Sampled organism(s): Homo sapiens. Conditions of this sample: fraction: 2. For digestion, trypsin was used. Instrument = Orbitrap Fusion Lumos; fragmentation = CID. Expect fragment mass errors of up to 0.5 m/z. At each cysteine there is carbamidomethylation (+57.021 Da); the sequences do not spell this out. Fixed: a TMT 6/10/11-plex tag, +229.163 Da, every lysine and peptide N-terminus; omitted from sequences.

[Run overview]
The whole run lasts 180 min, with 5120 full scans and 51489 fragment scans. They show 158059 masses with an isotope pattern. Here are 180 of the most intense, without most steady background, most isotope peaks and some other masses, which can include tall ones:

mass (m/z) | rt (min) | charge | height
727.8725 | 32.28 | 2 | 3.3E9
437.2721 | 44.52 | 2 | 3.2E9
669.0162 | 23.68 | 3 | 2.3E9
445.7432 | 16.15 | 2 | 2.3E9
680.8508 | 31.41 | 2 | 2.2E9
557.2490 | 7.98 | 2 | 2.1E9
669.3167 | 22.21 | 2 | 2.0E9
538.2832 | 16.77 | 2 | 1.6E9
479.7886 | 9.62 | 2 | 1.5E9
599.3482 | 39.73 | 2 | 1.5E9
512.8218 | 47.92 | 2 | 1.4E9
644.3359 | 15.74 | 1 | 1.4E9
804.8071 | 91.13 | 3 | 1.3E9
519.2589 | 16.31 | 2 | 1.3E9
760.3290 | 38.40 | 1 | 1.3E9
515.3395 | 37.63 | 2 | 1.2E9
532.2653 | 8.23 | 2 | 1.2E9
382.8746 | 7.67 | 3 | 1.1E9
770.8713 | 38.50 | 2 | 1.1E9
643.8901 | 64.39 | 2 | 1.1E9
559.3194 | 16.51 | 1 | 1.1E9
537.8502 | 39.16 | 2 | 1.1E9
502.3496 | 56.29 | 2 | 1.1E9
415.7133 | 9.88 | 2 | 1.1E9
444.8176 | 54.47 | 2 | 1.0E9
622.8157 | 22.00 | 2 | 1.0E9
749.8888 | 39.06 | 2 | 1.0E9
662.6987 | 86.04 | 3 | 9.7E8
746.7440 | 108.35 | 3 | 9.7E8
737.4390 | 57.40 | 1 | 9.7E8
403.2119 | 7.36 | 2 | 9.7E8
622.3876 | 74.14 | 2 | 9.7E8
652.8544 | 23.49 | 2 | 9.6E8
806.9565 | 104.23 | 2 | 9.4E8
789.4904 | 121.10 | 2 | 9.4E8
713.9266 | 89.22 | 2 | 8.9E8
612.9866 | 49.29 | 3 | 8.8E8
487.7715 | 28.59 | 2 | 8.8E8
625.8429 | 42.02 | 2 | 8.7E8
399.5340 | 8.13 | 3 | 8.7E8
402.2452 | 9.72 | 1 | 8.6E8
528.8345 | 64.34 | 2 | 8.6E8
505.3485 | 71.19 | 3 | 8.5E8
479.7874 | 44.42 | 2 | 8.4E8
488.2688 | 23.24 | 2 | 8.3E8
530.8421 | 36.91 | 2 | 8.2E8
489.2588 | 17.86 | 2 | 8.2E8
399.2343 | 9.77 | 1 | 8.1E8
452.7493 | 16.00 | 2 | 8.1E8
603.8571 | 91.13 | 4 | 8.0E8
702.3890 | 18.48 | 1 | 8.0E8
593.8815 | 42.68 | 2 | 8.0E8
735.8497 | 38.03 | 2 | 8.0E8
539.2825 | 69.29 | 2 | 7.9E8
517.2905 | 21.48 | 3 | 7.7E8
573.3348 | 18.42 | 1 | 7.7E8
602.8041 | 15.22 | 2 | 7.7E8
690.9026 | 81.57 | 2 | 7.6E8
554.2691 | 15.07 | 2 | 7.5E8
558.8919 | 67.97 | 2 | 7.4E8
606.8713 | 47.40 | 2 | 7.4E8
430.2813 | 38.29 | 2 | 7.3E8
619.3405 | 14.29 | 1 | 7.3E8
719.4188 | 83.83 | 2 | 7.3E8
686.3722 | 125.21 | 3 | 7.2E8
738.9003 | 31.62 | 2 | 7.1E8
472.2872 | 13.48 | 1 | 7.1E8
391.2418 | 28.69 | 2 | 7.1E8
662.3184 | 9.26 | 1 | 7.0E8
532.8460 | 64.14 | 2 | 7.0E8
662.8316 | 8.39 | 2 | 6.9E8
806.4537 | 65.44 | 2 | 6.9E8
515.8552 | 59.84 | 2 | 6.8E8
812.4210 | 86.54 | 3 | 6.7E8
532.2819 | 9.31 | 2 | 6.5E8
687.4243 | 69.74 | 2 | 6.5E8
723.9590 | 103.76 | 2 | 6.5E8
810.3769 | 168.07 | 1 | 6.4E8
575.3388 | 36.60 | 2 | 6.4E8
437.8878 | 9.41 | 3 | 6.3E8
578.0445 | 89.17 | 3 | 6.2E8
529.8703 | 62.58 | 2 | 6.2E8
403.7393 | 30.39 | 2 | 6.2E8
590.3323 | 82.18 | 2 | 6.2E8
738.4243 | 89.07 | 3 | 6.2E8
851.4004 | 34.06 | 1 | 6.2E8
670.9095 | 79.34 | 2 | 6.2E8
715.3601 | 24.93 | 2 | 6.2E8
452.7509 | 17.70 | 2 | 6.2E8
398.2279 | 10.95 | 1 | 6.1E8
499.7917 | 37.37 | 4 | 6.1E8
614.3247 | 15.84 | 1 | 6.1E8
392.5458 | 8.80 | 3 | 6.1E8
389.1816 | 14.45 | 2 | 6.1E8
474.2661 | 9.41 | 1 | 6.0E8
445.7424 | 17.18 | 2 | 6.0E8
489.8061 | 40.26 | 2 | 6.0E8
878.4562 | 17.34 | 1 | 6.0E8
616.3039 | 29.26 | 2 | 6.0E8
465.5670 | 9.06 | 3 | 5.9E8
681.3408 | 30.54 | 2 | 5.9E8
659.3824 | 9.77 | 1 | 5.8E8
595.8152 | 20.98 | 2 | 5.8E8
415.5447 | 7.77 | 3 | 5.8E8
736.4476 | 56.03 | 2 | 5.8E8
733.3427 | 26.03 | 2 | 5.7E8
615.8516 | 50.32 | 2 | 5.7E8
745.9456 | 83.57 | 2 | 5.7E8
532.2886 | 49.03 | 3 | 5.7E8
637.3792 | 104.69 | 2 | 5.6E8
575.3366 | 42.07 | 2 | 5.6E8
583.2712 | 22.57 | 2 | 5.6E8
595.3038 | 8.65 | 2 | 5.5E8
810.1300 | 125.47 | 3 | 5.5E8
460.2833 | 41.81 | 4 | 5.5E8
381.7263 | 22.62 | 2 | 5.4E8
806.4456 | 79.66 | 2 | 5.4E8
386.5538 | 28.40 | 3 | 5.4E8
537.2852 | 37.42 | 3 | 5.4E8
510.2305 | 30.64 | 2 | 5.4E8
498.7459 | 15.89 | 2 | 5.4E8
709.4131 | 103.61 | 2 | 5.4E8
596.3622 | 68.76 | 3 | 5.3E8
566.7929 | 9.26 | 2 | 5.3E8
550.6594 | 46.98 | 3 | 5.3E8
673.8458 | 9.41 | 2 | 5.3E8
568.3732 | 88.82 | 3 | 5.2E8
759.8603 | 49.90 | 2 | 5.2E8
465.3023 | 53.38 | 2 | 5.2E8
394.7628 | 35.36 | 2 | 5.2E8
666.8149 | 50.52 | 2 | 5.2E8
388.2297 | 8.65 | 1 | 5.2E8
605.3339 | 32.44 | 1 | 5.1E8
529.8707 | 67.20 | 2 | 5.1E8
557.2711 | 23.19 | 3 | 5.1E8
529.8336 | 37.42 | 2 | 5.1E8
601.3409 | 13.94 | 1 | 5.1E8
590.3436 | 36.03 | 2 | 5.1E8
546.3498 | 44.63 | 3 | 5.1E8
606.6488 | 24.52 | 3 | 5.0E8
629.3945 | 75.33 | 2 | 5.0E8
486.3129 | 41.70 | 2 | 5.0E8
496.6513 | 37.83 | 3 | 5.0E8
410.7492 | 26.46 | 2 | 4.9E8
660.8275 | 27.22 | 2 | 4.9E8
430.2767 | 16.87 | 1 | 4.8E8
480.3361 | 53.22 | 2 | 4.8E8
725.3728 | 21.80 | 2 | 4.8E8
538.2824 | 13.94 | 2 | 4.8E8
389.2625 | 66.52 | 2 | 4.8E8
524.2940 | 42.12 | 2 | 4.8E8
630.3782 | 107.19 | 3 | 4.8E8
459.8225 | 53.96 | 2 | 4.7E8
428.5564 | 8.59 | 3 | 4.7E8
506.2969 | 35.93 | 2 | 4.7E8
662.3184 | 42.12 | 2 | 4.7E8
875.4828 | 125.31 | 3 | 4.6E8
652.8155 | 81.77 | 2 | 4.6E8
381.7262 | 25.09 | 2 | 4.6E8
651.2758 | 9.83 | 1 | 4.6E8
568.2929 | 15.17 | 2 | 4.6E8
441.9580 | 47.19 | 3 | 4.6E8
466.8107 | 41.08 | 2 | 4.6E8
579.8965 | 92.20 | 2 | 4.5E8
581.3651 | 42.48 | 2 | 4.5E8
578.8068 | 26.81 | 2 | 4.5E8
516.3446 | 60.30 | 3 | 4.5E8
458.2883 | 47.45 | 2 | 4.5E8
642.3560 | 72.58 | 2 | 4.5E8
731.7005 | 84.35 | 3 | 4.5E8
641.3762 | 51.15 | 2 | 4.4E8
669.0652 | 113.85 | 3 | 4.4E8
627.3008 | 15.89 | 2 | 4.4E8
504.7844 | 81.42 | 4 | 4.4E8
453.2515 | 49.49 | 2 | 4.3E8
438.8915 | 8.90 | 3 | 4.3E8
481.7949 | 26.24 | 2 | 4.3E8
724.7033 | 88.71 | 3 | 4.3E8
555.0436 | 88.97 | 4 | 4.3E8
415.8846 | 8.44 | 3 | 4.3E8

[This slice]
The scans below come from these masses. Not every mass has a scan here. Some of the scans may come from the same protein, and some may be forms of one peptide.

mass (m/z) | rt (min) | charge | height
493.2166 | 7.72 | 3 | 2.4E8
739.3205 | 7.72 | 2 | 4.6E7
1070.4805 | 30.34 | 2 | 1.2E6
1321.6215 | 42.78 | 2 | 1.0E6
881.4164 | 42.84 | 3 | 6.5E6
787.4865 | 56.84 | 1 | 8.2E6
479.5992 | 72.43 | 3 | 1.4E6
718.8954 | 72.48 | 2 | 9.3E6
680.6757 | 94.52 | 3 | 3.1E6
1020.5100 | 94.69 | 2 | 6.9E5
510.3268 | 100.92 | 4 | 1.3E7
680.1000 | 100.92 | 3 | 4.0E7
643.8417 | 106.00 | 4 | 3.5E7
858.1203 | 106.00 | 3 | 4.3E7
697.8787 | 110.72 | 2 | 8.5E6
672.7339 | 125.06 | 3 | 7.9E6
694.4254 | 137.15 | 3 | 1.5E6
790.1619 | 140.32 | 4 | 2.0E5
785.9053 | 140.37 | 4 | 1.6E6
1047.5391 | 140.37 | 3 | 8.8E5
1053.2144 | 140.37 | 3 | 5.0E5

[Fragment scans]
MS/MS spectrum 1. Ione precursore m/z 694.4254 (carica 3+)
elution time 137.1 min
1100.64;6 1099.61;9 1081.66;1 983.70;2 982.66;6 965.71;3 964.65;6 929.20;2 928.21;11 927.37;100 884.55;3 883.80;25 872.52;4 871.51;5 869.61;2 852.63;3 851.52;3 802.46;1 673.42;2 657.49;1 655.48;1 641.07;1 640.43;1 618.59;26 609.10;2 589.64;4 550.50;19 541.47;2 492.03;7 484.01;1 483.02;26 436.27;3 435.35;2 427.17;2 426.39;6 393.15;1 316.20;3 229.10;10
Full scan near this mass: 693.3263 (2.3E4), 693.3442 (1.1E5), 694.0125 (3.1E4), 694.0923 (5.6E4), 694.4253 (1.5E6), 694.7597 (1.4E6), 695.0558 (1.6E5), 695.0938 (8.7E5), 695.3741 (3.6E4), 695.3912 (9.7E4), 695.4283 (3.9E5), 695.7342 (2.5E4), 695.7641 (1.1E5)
Annotated peaks:
229.10 → y2 +PL
316.20 → y3 +S
673.42 → y4 +K
802.46 → y5 +E
1099.61 → y8 +PEA
550.50 → y8++
869.61 → b7
982.66 → b8 +I
492.03 → b8++
883.80 → b13++
927.37 → b14++ +S
541.47 → y8-H2O++
851.52 → b7-H2O
964.65 → b8-H2O
483.02 → b8-H2O++
965.71 → b8-H2O isotope
983.70 → b8 isotope
1100.64 → y8 isotope
Proposed peptides:
  AVAALLTIPEAEKSPL: almost certain
Protein: Cullin-associated NEDD8-dissociated protein 1 (CAND1, Q86VP6)

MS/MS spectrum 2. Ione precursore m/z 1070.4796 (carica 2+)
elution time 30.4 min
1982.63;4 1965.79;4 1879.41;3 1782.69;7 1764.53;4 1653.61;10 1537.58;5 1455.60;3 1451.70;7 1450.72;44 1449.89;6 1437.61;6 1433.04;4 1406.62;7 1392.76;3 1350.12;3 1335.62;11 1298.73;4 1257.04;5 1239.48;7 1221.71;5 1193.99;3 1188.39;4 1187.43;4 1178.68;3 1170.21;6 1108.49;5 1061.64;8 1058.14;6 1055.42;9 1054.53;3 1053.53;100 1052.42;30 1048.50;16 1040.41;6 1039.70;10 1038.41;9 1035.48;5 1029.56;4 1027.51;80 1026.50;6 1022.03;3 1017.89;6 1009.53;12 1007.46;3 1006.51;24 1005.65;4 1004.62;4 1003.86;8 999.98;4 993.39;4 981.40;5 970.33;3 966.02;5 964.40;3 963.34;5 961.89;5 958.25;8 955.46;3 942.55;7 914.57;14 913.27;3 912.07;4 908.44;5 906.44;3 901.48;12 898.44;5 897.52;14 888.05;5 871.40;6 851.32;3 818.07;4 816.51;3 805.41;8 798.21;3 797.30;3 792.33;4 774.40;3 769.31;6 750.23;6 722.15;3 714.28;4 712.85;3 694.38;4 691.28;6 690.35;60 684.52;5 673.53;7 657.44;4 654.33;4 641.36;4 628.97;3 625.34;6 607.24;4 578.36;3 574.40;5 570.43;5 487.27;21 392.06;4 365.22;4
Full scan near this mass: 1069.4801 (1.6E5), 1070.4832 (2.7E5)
Annotated peaks:
690.35 → y6
805.41 → y7 +D
1239.48 → y11
1455.60 → y13 +SE
1653.61 → y15 +PT
1782.69 → y16 +E
487.27 → b2 +QE
901.48 → b6
1335.62 → b10
1450.72 → b11 +D
1537.58 → b12 +S
1965.79 → b16
1048.50 → y9-NH3
1437.61 → y13-H2O
657.44 → a4
691.28 → y6 isotope
1451.70 → b11 isotope
Proposed peptides:
  QEPTSESSMEDSPTTER: almost certain
Protein: TATA-binding protein-associated factor 172 (BTAF1, O14981)

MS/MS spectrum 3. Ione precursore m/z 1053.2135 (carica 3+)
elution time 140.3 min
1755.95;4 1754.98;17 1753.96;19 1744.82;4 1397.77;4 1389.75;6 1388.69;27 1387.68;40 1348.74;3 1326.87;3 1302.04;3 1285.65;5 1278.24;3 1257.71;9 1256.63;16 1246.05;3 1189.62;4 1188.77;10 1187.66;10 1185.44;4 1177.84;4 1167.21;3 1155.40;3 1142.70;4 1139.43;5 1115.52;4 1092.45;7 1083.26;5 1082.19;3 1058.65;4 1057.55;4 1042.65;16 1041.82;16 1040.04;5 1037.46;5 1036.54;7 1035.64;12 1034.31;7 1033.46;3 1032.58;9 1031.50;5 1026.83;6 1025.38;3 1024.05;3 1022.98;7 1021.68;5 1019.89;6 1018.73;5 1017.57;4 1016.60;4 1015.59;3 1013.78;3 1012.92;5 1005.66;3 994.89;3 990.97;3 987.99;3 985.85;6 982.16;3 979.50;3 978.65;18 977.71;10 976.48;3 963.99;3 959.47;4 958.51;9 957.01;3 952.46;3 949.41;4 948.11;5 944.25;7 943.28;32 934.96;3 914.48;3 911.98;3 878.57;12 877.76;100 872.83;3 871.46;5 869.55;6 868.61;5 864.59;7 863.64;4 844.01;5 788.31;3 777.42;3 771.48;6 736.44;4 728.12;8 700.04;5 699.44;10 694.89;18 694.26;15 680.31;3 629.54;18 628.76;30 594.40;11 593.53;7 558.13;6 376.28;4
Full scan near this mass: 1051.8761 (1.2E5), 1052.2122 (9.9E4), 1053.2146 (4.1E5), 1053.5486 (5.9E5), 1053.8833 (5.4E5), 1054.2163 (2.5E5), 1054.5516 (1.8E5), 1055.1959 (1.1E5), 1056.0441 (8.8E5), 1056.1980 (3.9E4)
Annotated peaks:
376.28 → y1 +K
736.44 → y4 +DMN
864.59 → y5 +Q
1187.66 → y8 +PLL
594.40 → y8++
1397.77 → y10 +PL
699.44 → y10++
728.12 → y11++ +G
1753.96 → y14 +PDS
877.76 → y14++
1278.24 → y23++
788.31 → b6
958.51 → b8 +GI
1057.55 → b9 +V
1256.63 → b12 +GAA
1041.82 → y18-H2O++
977.71 → y16-H2O++ or y6
1188.77 → y8 isotope
1257.71 → b12 isotope
1754.98 → y14 isotope
Proposed peptides:
  AADDGEGIVGAAM[Oxidation]PDSGPLPLLQDMNK with an M+1 precursor: highly likely
Protein: SHC-transforming protein 1 (SHC1, P29353)

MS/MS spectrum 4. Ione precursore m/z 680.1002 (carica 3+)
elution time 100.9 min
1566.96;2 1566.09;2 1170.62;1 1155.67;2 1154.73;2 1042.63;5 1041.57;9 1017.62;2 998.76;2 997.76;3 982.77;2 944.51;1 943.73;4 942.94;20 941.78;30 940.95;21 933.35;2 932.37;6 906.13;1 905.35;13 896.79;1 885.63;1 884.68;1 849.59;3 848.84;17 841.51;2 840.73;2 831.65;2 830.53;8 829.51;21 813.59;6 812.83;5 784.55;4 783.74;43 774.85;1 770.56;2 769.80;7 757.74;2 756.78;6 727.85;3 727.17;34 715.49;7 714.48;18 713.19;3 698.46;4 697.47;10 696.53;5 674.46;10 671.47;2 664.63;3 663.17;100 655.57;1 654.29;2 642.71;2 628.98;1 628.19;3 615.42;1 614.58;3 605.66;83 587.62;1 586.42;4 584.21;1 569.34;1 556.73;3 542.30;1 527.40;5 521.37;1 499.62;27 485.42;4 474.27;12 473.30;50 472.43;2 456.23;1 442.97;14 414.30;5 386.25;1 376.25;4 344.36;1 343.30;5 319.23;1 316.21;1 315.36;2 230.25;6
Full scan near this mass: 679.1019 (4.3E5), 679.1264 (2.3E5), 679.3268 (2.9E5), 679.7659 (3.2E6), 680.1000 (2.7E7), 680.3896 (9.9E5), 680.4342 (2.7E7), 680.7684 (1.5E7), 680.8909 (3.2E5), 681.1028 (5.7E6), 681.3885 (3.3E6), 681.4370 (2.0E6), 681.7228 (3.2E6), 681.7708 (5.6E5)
Annotated peaks:
376.25 → y1 +K
473.30 → y2 +P
586.42 → y3 +I
714.48 → y4 +Q
829.51 → y5 +D
1041.57 → y7 +PD
756.78 → y9++ +KL
848.84 → y11++ +AI
343.30 → b1 +L
414.30 → b2 +A
527.40 → b3 +I
442.97 → b4++ +K
997.76 → b5 +L
499.62 → b5++
605.66 → b7++ +PD
663.17 → b8++ +D
727.17 → b9++ +Q
783.74 → b10++ +I
696.53 → y4-H2O
697.47 → y4-NH3
674.46 → precursor-H2O+++
474.27 → y2 isotope
587.62 → y3 isotope
698.46 → y4-NH3 isotope
715.49 → y4 isotope
830.53 → y5 isotope
998.76 → b5 isotope
1042.63 → y7 isotope
Proposed peptides:
  LAIKLPDDQIPK: almost certain
Protein: ATP-dependent 6-phosphofructokinase, platelet type (PFKP, Q01813)

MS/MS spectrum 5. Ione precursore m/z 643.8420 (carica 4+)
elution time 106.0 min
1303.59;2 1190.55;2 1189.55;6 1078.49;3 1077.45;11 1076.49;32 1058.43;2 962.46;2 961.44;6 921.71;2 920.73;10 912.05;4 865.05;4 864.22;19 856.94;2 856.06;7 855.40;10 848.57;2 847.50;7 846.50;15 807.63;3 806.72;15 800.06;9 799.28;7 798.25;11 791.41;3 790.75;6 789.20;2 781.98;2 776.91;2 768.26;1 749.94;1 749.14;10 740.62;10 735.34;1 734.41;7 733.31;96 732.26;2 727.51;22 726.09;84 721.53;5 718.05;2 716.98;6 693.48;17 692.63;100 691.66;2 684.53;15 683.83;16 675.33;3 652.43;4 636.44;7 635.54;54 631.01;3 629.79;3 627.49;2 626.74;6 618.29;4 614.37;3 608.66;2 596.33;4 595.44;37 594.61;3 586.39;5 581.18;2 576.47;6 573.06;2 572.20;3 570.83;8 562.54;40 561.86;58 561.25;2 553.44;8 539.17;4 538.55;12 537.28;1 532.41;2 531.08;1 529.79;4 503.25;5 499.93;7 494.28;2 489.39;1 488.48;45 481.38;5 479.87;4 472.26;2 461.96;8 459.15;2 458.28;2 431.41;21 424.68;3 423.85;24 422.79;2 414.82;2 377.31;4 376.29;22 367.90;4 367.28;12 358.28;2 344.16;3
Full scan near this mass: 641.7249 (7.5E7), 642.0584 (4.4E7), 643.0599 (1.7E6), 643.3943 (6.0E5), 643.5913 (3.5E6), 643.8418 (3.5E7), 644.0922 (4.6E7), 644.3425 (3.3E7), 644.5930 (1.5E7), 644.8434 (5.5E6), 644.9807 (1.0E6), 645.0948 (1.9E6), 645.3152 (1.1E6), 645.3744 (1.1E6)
Annotated peaks:
376.29 → y1 +K
431.41 → y3++ +QK
488.48 → y4++ +N
561.86 → y5++ +F
635.54 → y6++ +F
692.63 → y7++ +N
749.14 → y8++ +L
806.72 → y9++ +D
864.22 → y10++ +D
503.25 → b3 +DAS
618.29 → b4 +D
733.31 → b5 +D
846.50 → b6 +L
423.85 → b6++
961.44 → b7 +D
1076.49 → b8 +D
1189.55 → b9 +L
595.44 → b9++
1303.59 → b10 +N
726.09 → b11++ +F
740.62 → y8-NH3++
1058.43 → b8-H2O
367.28 → y2++ or b5++
920.73 → y11++ or b14++
377.31 → y1 isotope
734.41 → b5 isotope
962.46 → b7 isotope
1077.45 → b8 isotope
1190.55 → b9 isotope
Proposed peptides:
  DASDDLDDLNFFNQKK: almost certain
Protein: Eukaryotic translation initiation factor 2 subunit 2 (EIF2S2, P20042)

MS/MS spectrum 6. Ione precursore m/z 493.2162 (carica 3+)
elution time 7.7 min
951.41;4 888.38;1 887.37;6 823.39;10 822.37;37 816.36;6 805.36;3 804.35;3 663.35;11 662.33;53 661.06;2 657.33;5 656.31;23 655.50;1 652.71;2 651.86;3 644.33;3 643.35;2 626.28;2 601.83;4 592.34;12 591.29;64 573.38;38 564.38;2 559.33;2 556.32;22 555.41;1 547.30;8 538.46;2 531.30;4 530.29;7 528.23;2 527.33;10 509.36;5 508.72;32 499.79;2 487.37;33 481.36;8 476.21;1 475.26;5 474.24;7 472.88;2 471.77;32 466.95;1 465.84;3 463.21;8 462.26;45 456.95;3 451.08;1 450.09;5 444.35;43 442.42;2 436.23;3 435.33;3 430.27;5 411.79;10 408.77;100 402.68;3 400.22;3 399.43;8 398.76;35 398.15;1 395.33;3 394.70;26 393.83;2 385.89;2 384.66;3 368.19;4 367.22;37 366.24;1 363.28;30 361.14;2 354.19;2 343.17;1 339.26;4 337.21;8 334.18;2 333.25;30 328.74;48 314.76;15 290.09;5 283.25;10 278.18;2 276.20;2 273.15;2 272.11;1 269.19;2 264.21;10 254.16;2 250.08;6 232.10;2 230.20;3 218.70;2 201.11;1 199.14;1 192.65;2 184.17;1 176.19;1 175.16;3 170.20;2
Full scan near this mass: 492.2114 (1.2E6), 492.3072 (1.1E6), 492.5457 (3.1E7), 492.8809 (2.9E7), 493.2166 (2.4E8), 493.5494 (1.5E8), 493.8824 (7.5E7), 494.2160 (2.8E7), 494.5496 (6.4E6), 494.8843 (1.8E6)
Annotated peaks:
175.16 → y1 +R
333.25 → y3 +GT
462.26 → y4 +E
591.29 → y5 +E
662.33 → y6 +A
822.37 → y7 +C
411.79 → y7++
951.41 → y8 +E
556.32 → y9++ +C
367.22 → b1 +H
527.33 → b2 +C
264.21 → b2++
656.31 → b3 +E
328.74 → b3++
816.36 → b4 +C
408.77 → b4++
887.37 → b5 +A
444.35 → b5++
508.72 → b6++ +E
573.38 → b7++ +E
601.83 → b8++ +G
804.35 → y7-H2O
805.36 → y7-NH3
547.30 → y9-H2O++
339.26 → a1
487.37 → precursor-H2O+++
368.19 → b1 isotope
463.21 → y4 isotope
528.23 → b2 isotope
592.34 → y5 isotope
657.33 → b3 isotope
663.35 → y6 isotope
823.39 → y7 isotope
888.38 → b5 isotope
Proposed peptides:
  HCECAEEGTR: almost certain
Protein: Cullin-associated NEDD8-dissociated protein 1 (CAND1, Q86VP6)

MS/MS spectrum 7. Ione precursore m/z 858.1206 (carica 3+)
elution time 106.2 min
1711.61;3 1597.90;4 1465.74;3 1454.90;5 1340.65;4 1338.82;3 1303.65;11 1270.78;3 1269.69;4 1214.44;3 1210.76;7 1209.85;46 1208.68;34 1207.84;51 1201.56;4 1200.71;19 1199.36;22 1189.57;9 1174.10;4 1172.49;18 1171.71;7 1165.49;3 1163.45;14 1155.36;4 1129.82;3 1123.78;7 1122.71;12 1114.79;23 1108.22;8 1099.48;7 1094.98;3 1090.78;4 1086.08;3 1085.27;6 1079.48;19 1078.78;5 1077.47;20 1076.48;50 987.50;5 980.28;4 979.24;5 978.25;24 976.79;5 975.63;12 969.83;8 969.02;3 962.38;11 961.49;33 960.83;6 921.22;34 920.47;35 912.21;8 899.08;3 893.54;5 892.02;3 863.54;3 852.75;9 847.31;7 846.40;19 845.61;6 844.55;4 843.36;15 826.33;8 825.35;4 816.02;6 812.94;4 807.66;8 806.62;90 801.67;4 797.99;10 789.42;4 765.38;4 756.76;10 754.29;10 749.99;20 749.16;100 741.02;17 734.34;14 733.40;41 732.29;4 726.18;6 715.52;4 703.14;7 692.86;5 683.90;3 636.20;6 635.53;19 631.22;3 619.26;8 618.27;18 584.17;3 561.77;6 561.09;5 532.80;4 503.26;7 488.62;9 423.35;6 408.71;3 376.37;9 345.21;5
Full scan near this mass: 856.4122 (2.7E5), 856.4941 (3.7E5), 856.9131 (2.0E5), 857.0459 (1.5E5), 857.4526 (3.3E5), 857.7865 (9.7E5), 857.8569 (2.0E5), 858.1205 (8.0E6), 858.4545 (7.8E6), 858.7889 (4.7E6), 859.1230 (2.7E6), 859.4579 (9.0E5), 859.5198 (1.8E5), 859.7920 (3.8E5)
The same neutral mass as scan 5, in a different charge state and at about the same time. Recurring here: scan 5's b8, b9, b10, y1, y4++, y6++, y8++ and y9++.
Annotated peaks:
376.37 → y1 +K
975.63 → y4 +NQK
488.62 → y4++
1122.71 → y5 +F
1269.69 → y6 +F
635.53 → y6++
749.16 → y8++ +LN
806.62 → y9++ +D
978.25 → y12++ +DLD
1079.48 → y14++ +SD
1114.79 → y15++ +A
345.21 → b1 +D
503.26 → b3 +AS
618.27 → b4 +D
846.40 → b6 +DL
961.49 → b7 +D
1076.48 → b8 +D
1189.57 → b9 +L
1303.65 → b10 +N
715.52 → y2-H2O
733.40 → b5 or y2
920.47 → b14++ or y11++
619.26 → b4 isotope
847.31 → b6 isotope
962.38 → b7 isotope
976.79 → y4 isotope
1077.47 → b8 isotope
1123.78 → y5 isotope
1270.78 → y6 isotope
Proposed peptides:
  DASDDLDDLNFFNQKK: almost certain
Protein: Eukaryotic translation initiation factor 2 subunit 2 (EIF2S2, P20042)

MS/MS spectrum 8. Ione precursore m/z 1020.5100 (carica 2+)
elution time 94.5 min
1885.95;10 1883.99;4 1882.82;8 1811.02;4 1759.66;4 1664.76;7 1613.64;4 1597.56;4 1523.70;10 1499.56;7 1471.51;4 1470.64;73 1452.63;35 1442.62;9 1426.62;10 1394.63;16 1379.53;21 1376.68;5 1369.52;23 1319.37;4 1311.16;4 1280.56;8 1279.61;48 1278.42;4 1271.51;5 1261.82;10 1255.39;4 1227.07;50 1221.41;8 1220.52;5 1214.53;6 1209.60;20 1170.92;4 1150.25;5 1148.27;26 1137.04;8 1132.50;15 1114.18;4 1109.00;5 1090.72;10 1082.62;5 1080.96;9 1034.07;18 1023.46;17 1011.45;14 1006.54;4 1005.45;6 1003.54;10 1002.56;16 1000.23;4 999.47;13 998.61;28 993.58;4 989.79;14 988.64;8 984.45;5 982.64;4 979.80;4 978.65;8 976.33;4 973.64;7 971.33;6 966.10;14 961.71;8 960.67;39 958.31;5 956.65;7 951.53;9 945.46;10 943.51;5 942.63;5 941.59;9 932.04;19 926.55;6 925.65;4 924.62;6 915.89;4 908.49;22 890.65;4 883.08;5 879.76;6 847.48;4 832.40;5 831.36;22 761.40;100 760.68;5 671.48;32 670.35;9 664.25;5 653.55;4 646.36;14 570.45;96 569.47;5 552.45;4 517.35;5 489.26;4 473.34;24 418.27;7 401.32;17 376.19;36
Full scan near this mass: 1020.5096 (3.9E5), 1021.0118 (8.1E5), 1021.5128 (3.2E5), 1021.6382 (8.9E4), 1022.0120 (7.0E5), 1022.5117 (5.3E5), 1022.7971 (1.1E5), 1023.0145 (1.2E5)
Annotated peaks:
376.19 → y1 +K
473.34 → y2 +P
570.45 → y3 +P
671.48 → y4 +T
831.36 → y5 +C
1132.50 → y7 +DW
1279.61 → y8 +F
1394.63 → y9 +D
1523.70 → y10 +E
418.27 → b2 +TS
517.35 → b3 +V
646.36 → b4 +E
761.40 → b5 +D
908.49 → b6 +F
1023.46 → b7 +D
1209.60 → b8 +W
1369.52 → b9 +C
1470.64 → b10 +T
1664.76 → b12 +PP
552.45 → y3-H2O
1376.68 → y9-H2O
1005.45 → b7-H2O
1452.63 → b10-H2O
489.26 → a3
1442.62 → a10
1011.45 → precursor-H2O++
832.40 → y5 isotope
1006.54 → b7-H2O isotope
1280.56 → y8 isotope
1471.51 → b10 isotope
Proposed peptides:
  TSVEDFDWCTPPK: almost certain
Protein: Structural maintenance of chromosomes flexible hinge domain-containing protein 1 (SMCHD1, A6NHR9)

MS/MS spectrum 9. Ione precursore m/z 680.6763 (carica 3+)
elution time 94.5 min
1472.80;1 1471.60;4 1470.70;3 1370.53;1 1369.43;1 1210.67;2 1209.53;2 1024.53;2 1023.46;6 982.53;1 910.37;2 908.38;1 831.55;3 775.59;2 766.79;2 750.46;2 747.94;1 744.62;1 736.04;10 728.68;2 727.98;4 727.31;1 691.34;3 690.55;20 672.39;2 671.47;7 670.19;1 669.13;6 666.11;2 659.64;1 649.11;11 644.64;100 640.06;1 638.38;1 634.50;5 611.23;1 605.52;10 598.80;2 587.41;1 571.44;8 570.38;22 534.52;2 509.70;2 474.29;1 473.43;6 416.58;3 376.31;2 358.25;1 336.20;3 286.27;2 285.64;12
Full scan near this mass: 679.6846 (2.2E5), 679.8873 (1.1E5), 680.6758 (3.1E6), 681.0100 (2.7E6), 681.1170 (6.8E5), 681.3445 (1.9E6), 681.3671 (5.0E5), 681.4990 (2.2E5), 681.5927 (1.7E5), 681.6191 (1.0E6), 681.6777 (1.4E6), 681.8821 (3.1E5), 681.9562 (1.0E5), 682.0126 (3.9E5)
The same neutral mass as scan 8, at another charge and at about the same time. The peaks in common include scan 8's b7, b10, y1, y2, y3, y4 and y5.
Annotated peaks:
376.31 → y1 +K
473.43 → y2 +P
570.38 → y3 +P
285.64 → y3++
671.47 → y4 +T
336.20 → y4++
831.55 → y5 +C
1023.46 → b7
605.52 → b8++ +W
1470.70 → b10 +CT
736.04 → b10++
775.59 → b11-H2O++
474.29 → y2 isotope
571.44 → y3 isotope
672.39 → y4 isotope
1024.53 → b7 isotope
Proposed peptides:
  TSVEDFDWCTPPK: almost certain
Protein: Structural maintenance of chromosomes flexible hinge domain-containing protein 1 (SMCHD1, A6NHR9)

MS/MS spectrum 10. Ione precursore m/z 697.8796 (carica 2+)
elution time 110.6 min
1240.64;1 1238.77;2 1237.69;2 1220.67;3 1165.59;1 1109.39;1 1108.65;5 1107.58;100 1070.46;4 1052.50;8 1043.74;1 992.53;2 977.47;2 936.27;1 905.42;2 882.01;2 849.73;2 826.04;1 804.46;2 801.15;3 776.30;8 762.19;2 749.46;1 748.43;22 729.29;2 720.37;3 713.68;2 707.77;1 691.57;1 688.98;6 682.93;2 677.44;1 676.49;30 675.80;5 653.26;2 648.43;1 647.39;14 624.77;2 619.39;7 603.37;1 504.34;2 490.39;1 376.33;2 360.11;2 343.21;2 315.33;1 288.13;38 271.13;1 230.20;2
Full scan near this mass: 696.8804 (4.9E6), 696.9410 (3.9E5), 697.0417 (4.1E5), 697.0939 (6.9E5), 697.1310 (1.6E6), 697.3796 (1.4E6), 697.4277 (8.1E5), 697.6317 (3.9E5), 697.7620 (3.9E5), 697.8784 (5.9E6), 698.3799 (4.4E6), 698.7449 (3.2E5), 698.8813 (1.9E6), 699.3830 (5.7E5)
Annotated peaks:
288.13 → y2 +IR
647.39 → y5 +PFD
776.30 → y6 +E
905.42 → y7 +E
1052.50 → y8 +F
343.21 → b1 +I
619.39 → b3 +FE
748.43 → b4 +E
992.53 → b6 +PF
1107.58 → b7 +D
1220.67 → b8 +I
720.37 → a4
688.98 → precursor-H2O++
648.43 → y5 isotope
749.46 → b4 isotope
1108.65 → b7 isotope
Proposed peptides:
  IFEEPFDIR: almost certain
Protein: ATP-dependent 6-phosphofructokinase, platelet type (PFKP, Q01813)

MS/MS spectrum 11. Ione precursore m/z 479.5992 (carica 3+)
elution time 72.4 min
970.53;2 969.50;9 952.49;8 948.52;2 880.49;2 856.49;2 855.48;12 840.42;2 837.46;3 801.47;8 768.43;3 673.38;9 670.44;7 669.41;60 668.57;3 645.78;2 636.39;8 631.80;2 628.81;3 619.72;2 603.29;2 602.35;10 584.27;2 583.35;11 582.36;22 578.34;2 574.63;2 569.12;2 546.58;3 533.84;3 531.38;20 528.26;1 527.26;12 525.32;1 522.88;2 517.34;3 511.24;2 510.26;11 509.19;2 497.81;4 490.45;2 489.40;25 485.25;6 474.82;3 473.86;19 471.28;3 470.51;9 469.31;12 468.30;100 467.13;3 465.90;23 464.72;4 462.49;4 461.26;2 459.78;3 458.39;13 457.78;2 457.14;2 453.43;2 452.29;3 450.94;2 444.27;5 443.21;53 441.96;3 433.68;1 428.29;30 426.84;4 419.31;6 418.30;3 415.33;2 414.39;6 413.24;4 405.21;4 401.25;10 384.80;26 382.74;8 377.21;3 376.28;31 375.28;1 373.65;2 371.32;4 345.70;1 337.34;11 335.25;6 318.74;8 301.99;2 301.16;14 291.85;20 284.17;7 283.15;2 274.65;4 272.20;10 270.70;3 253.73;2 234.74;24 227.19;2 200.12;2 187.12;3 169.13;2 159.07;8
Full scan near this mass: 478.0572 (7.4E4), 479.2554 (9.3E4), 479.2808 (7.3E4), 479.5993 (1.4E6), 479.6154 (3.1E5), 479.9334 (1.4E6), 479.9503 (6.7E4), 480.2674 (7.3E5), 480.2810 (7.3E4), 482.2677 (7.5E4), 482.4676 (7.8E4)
Annotated peaks:
272.20 → y2 +PR
371.32 → y3 +V
468.30 → y4 +P
234.74 → y4++
582.36 → y5 +N
291.85 → y5++
768.43 → y6 +W
384.80 → y6++
497.81 → y8++ +PE
443.21 → b2 +NV
669.41 → b4 +PE
855.48 → b5 +W
428.29 → b5++
969.50 → b6 +N
485.25 → b6++
533.84 → b7++ +P
837.46 → b5-H2O
473.86 → precursor-H2O+++
159.07 → W immonium
444.27 → b2 isotope
469.31 → y4 isotope
670.44 → b4 isotope
856.49 → b5 isotope
970.53 → b6 isotope
Proposed peptides:
  NVPEWNPVPR: almost certain
Protein: TATA-binding protein-associated factor 172 (BTAF1, O14981)

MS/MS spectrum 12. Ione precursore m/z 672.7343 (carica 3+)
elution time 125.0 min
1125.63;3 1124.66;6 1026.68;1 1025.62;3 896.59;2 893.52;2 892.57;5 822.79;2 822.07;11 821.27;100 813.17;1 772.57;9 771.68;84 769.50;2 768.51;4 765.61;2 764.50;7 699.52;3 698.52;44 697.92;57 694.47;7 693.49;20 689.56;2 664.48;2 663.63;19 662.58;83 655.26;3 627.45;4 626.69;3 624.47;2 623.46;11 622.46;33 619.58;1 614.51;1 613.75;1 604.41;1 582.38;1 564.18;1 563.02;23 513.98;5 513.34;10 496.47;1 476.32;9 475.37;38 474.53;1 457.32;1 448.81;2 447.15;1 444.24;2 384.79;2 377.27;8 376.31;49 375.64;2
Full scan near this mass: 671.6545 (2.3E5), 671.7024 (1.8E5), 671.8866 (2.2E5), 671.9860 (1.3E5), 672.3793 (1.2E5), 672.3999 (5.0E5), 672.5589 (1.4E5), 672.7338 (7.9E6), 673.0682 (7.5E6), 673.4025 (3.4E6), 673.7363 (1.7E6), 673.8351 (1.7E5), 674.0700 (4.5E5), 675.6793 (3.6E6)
Annotated peaks:
376.31 → y1 +K
475.37 → y2 +V
622.46 → y3 +F
693.49 → y4 +A
764.50 → y5 +A
892.57 → y6 +Q
444.24 → b2 +TL
768.51 → b5 +PNI
896.59 → b6 +Q
1025.62 → b7 +E
1124.66 → b8 +V
563.02 → b8++
662.58 → b10++ +QA
697.92 → b11++ +A
771.68 → b12++ +F
821.27 → b13++ +V
513.34 → a3 or b7++
377.27 → y1 isotope
476.32 → y2 isotope
623.46 → y3 isotope
694.47 → y4 isotope
765.61 → y5 isotope
769.50 → b5 isotope
893.52 → y6 isotope
1026.68 → b7 isotope
1125.63 → b8 isotope
Proposed peptides:
  TLPNIQEVQAAFVK: almost certain
Protein: Myotubularin-related protein 10 (MTMR10, Q9NXD2)

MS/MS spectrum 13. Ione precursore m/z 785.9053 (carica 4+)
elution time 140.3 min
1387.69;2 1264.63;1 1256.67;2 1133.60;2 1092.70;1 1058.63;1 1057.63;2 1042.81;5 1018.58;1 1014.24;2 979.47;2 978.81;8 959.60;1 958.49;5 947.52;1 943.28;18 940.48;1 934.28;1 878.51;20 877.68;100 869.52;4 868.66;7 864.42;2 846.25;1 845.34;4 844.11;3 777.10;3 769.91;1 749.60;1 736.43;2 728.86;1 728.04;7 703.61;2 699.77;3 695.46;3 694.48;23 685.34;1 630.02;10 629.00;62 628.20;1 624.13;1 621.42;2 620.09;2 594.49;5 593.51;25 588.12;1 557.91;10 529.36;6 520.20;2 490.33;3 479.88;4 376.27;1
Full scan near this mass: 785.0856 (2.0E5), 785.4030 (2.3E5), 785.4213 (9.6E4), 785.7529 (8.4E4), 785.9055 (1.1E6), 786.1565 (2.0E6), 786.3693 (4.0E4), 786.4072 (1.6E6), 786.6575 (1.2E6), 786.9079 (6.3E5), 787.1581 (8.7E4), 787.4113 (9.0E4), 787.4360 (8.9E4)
Annotated peaks:
490.33 → y2 +NK
736.43 → y4 +DM
864.42 → y5 +Q
728.04 → y11++
877.68 → y14++ +PDS
943.28 → y15++ +M
978.81 → y16++ +A
1014.24 → y17++ +A
1042.81 → y18++ +G
845.34 → b7
958.49 → b8 +I
1057.63 → b9 +V
529.36 → b9++
557.91 → b10++ +G
593.51 → b11++ +A
1256.67 → b12 +A
629.00 → b12++
1387.69 → b13 +M
694.48 → b13++
844.11 → b16++ +PDS
868.66 → y14-H2O++
846.25 → b7 isotope
959.60 → b8 isotope
1058.63 → b9 isotope
Proposed peptides:
  AADDGEGIVGAAMPDSGPLPLLQDMNK: almost certain
Protein: SHC-transforming protein 1 (SHC1, P29353)

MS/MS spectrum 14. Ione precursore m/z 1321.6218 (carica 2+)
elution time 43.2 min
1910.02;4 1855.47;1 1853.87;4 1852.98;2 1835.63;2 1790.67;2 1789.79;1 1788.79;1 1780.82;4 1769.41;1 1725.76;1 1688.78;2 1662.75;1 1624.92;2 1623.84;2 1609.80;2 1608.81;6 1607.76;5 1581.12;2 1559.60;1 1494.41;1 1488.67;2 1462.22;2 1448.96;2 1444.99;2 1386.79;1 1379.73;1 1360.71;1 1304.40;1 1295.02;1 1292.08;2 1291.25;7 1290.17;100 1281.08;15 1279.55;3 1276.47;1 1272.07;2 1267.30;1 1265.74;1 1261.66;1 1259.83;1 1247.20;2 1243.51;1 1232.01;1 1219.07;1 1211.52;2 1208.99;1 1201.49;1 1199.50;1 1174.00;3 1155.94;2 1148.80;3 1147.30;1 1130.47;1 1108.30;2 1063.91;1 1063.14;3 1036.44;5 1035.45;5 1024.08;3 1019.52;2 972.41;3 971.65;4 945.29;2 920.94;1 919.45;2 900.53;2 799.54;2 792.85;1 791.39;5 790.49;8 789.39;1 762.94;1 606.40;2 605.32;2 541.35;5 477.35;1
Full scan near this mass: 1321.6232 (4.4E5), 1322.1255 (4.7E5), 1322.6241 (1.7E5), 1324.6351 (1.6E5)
Annotated peaks:
790.49 → y5
1148.80 → y8 +ETQ
1607.76 → y12
605.32 → b3 +M[Oxidation]LD
1035.45 → b7
1623.84 → b12
791.39 → y5 isotope
1624.92 → b12 isotope
Proposed peptides:
  M[Oxidation]LDEEGDTQTEETQPSETK: highly likely
Protein: Eukaryotic translation initiation factor 2 subunit 2 (EIF2S2, P20042)

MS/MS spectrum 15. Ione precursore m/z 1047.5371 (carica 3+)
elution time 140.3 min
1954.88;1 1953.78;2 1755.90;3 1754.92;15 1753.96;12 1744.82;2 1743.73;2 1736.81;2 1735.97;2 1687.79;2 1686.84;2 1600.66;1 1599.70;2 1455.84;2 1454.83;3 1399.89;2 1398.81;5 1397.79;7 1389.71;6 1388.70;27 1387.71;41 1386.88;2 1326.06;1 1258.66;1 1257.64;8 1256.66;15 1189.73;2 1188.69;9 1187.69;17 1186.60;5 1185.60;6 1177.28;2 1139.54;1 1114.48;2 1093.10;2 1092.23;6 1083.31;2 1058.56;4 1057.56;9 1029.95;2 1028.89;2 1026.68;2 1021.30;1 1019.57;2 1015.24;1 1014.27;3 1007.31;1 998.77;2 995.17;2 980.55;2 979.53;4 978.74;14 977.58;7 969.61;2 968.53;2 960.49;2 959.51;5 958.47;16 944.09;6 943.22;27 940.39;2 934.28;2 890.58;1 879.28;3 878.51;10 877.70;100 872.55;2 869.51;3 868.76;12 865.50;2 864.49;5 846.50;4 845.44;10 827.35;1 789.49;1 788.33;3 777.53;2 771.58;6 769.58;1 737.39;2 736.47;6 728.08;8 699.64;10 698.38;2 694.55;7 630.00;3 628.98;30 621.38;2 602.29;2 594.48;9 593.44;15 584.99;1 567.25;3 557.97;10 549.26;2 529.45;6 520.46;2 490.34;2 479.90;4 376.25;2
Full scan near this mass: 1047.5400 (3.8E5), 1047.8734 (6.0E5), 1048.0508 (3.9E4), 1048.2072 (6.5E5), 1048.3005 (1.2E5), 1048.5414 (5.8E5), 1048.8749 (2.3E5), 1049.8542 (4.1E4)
The same neutral mass as scan 13, at another charge and at about the same time. The peaks in common include scan 13's b13++, y4, y5, y11++, y14++, y15++, y16++ and y17++.
Annotated peaks:
736.47 → y4
864.49 → y5 +Q
977.58 → y6 +L
1187.69 → y8 +PL
1397.79 → y10 +PL
699.64 → y10++
1454.83 → y11 +G
728.08 → y11++
771.58 → y12++ +S
1753.96 → y14 +PD
877.70 → y14++
943.22 → y15++ +M
978.74 → y16++ +A
1014.27 → y17++ +A
1092.23 → y19++ +VG
602.29 → b4
788.33 → b6 +GE
845.44 → b7 +G
958.47 → b8 +I
1057.56 → b9 +V
557.97 → b10++ +G
1185.60 → b11 +A
593.44 → b11++
1256.66 → b12 +A
628.98 → b12++
1387.71 → b13 +M
694.55 → b13++
1686.84 → b16 +PDS
1743.73 → b17 +G
872.55 → b17++
868.76 → y14-H2O++
940.39 → b8-H2O
737.39 → y4 isotope
789.49 → b6 isotope
865.50 → y5 isotope
1058.56 → b9 isotope
1186.60 → b11 isotope
1188.69 → y8 isotope
1257.64 → b12 isotope
1388.70 → b13 isotope
1398.81 → y10 isotope
1455.84 → y11 isotope
1687.79 → b16 isotope
1744.82 → b17 isotope
1754.92 → y14 isotope
Proposed peptides:
  AADDGEGIVGAAMPDSGPLPLLQDMNK: almost certain
Protein: SHC-transforming protein 1 (SHC1, P29353)

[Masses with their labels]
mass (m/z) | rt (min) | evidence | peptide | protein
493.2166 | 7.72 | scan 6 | HCECAEEGTR | CAND1
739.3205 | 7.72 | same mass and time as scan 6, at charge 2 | HCECAEEGTR | CAND1
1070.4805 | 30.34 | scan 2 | QEPTSESSMEDSPTTER | BTAF1
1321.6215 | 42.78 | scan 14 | M[Oxidation]LDEEGDTQTEETQPSETK | EIF2S2
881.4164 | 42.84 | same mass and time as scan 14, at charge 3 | M[Oxidation]LDEEGDTQTEETQPSETK | EIF2S2
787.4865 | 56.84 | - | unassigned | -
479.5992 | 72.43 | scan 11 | NVPEWNPVPR | BTAF1
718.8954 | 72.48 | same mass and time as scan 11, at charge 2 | NVPEWNPVPR | BTAF1
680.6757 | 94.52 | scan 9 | TSVEDFDWCTPPK | SMCHD1
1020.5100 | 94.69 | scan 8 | TSVEDFDWCTPPK | SMCHD1
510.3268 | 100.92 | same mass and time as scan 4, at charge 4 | LAIKLPDDQIPK | PFKP
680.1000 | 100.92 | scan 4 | LAIKLPDDQIPK | PFKP
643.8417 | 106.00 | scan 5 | DASDDLDDLNFFNQKK | EIF2S2
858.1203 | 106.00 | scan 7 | DASDDLDDLNFFNQKK | EIF2S2
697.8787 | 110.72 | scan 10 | IFEEPFDIR | PFKP
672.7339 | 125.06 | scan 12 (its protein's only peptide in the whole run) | TLPNIQEVQAAFVK | MTMR10 (rests on one peptide)
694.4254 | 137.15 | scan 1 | AVAALLTIPEAEKSPL | CAND1
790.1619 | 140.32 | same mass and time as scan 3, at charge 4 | AADDGEGIVGAAM[Oxidation]PDSGPLPLLQDMNK with an M+1 precursor | SHC1
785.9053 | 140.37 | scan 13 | AADDGEGIVGAAMPDSGPLPLLQDMNK | SHC1
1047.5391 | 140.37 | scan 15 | AADDGEGIVGAAMPDSGPLPLLQDMNK | SHC1
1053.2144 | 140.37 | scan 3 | AADDGEGIVGAAM[Oxidation]PDSGPLPLLQDMNK with an M+1 precursor | SHC1

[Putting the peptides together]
- Scans 1 and 6: 2 peptides of Cullin-associated NEDD8-dissociated protein 1 (CAND1, Q86VP6). These scans cover residues 939-948 and 1179-1194 of its 1230 residues.
- Scans 2 and 11: 2 peptides of TATA-binding protein-associated factor 172 (BTAF1, O14981). These scans cover residues 72-81 and 84-100 of its 1849 residues.
- Scans 4 and 10: 2 peptides of ATP-dependent 6-phosphofructokinase, platelet type (PFKP, Q01813). These scans cover residues 397-408 and 605-613 of its 784 residues.
- Scans 5, 7 and 14: 2 peptides of Eukaryotic translation initiation factor 2 subunit 2 (EIF2S2, P20042). These scans cover residues 24-42 and 65-80 of its 333 residues.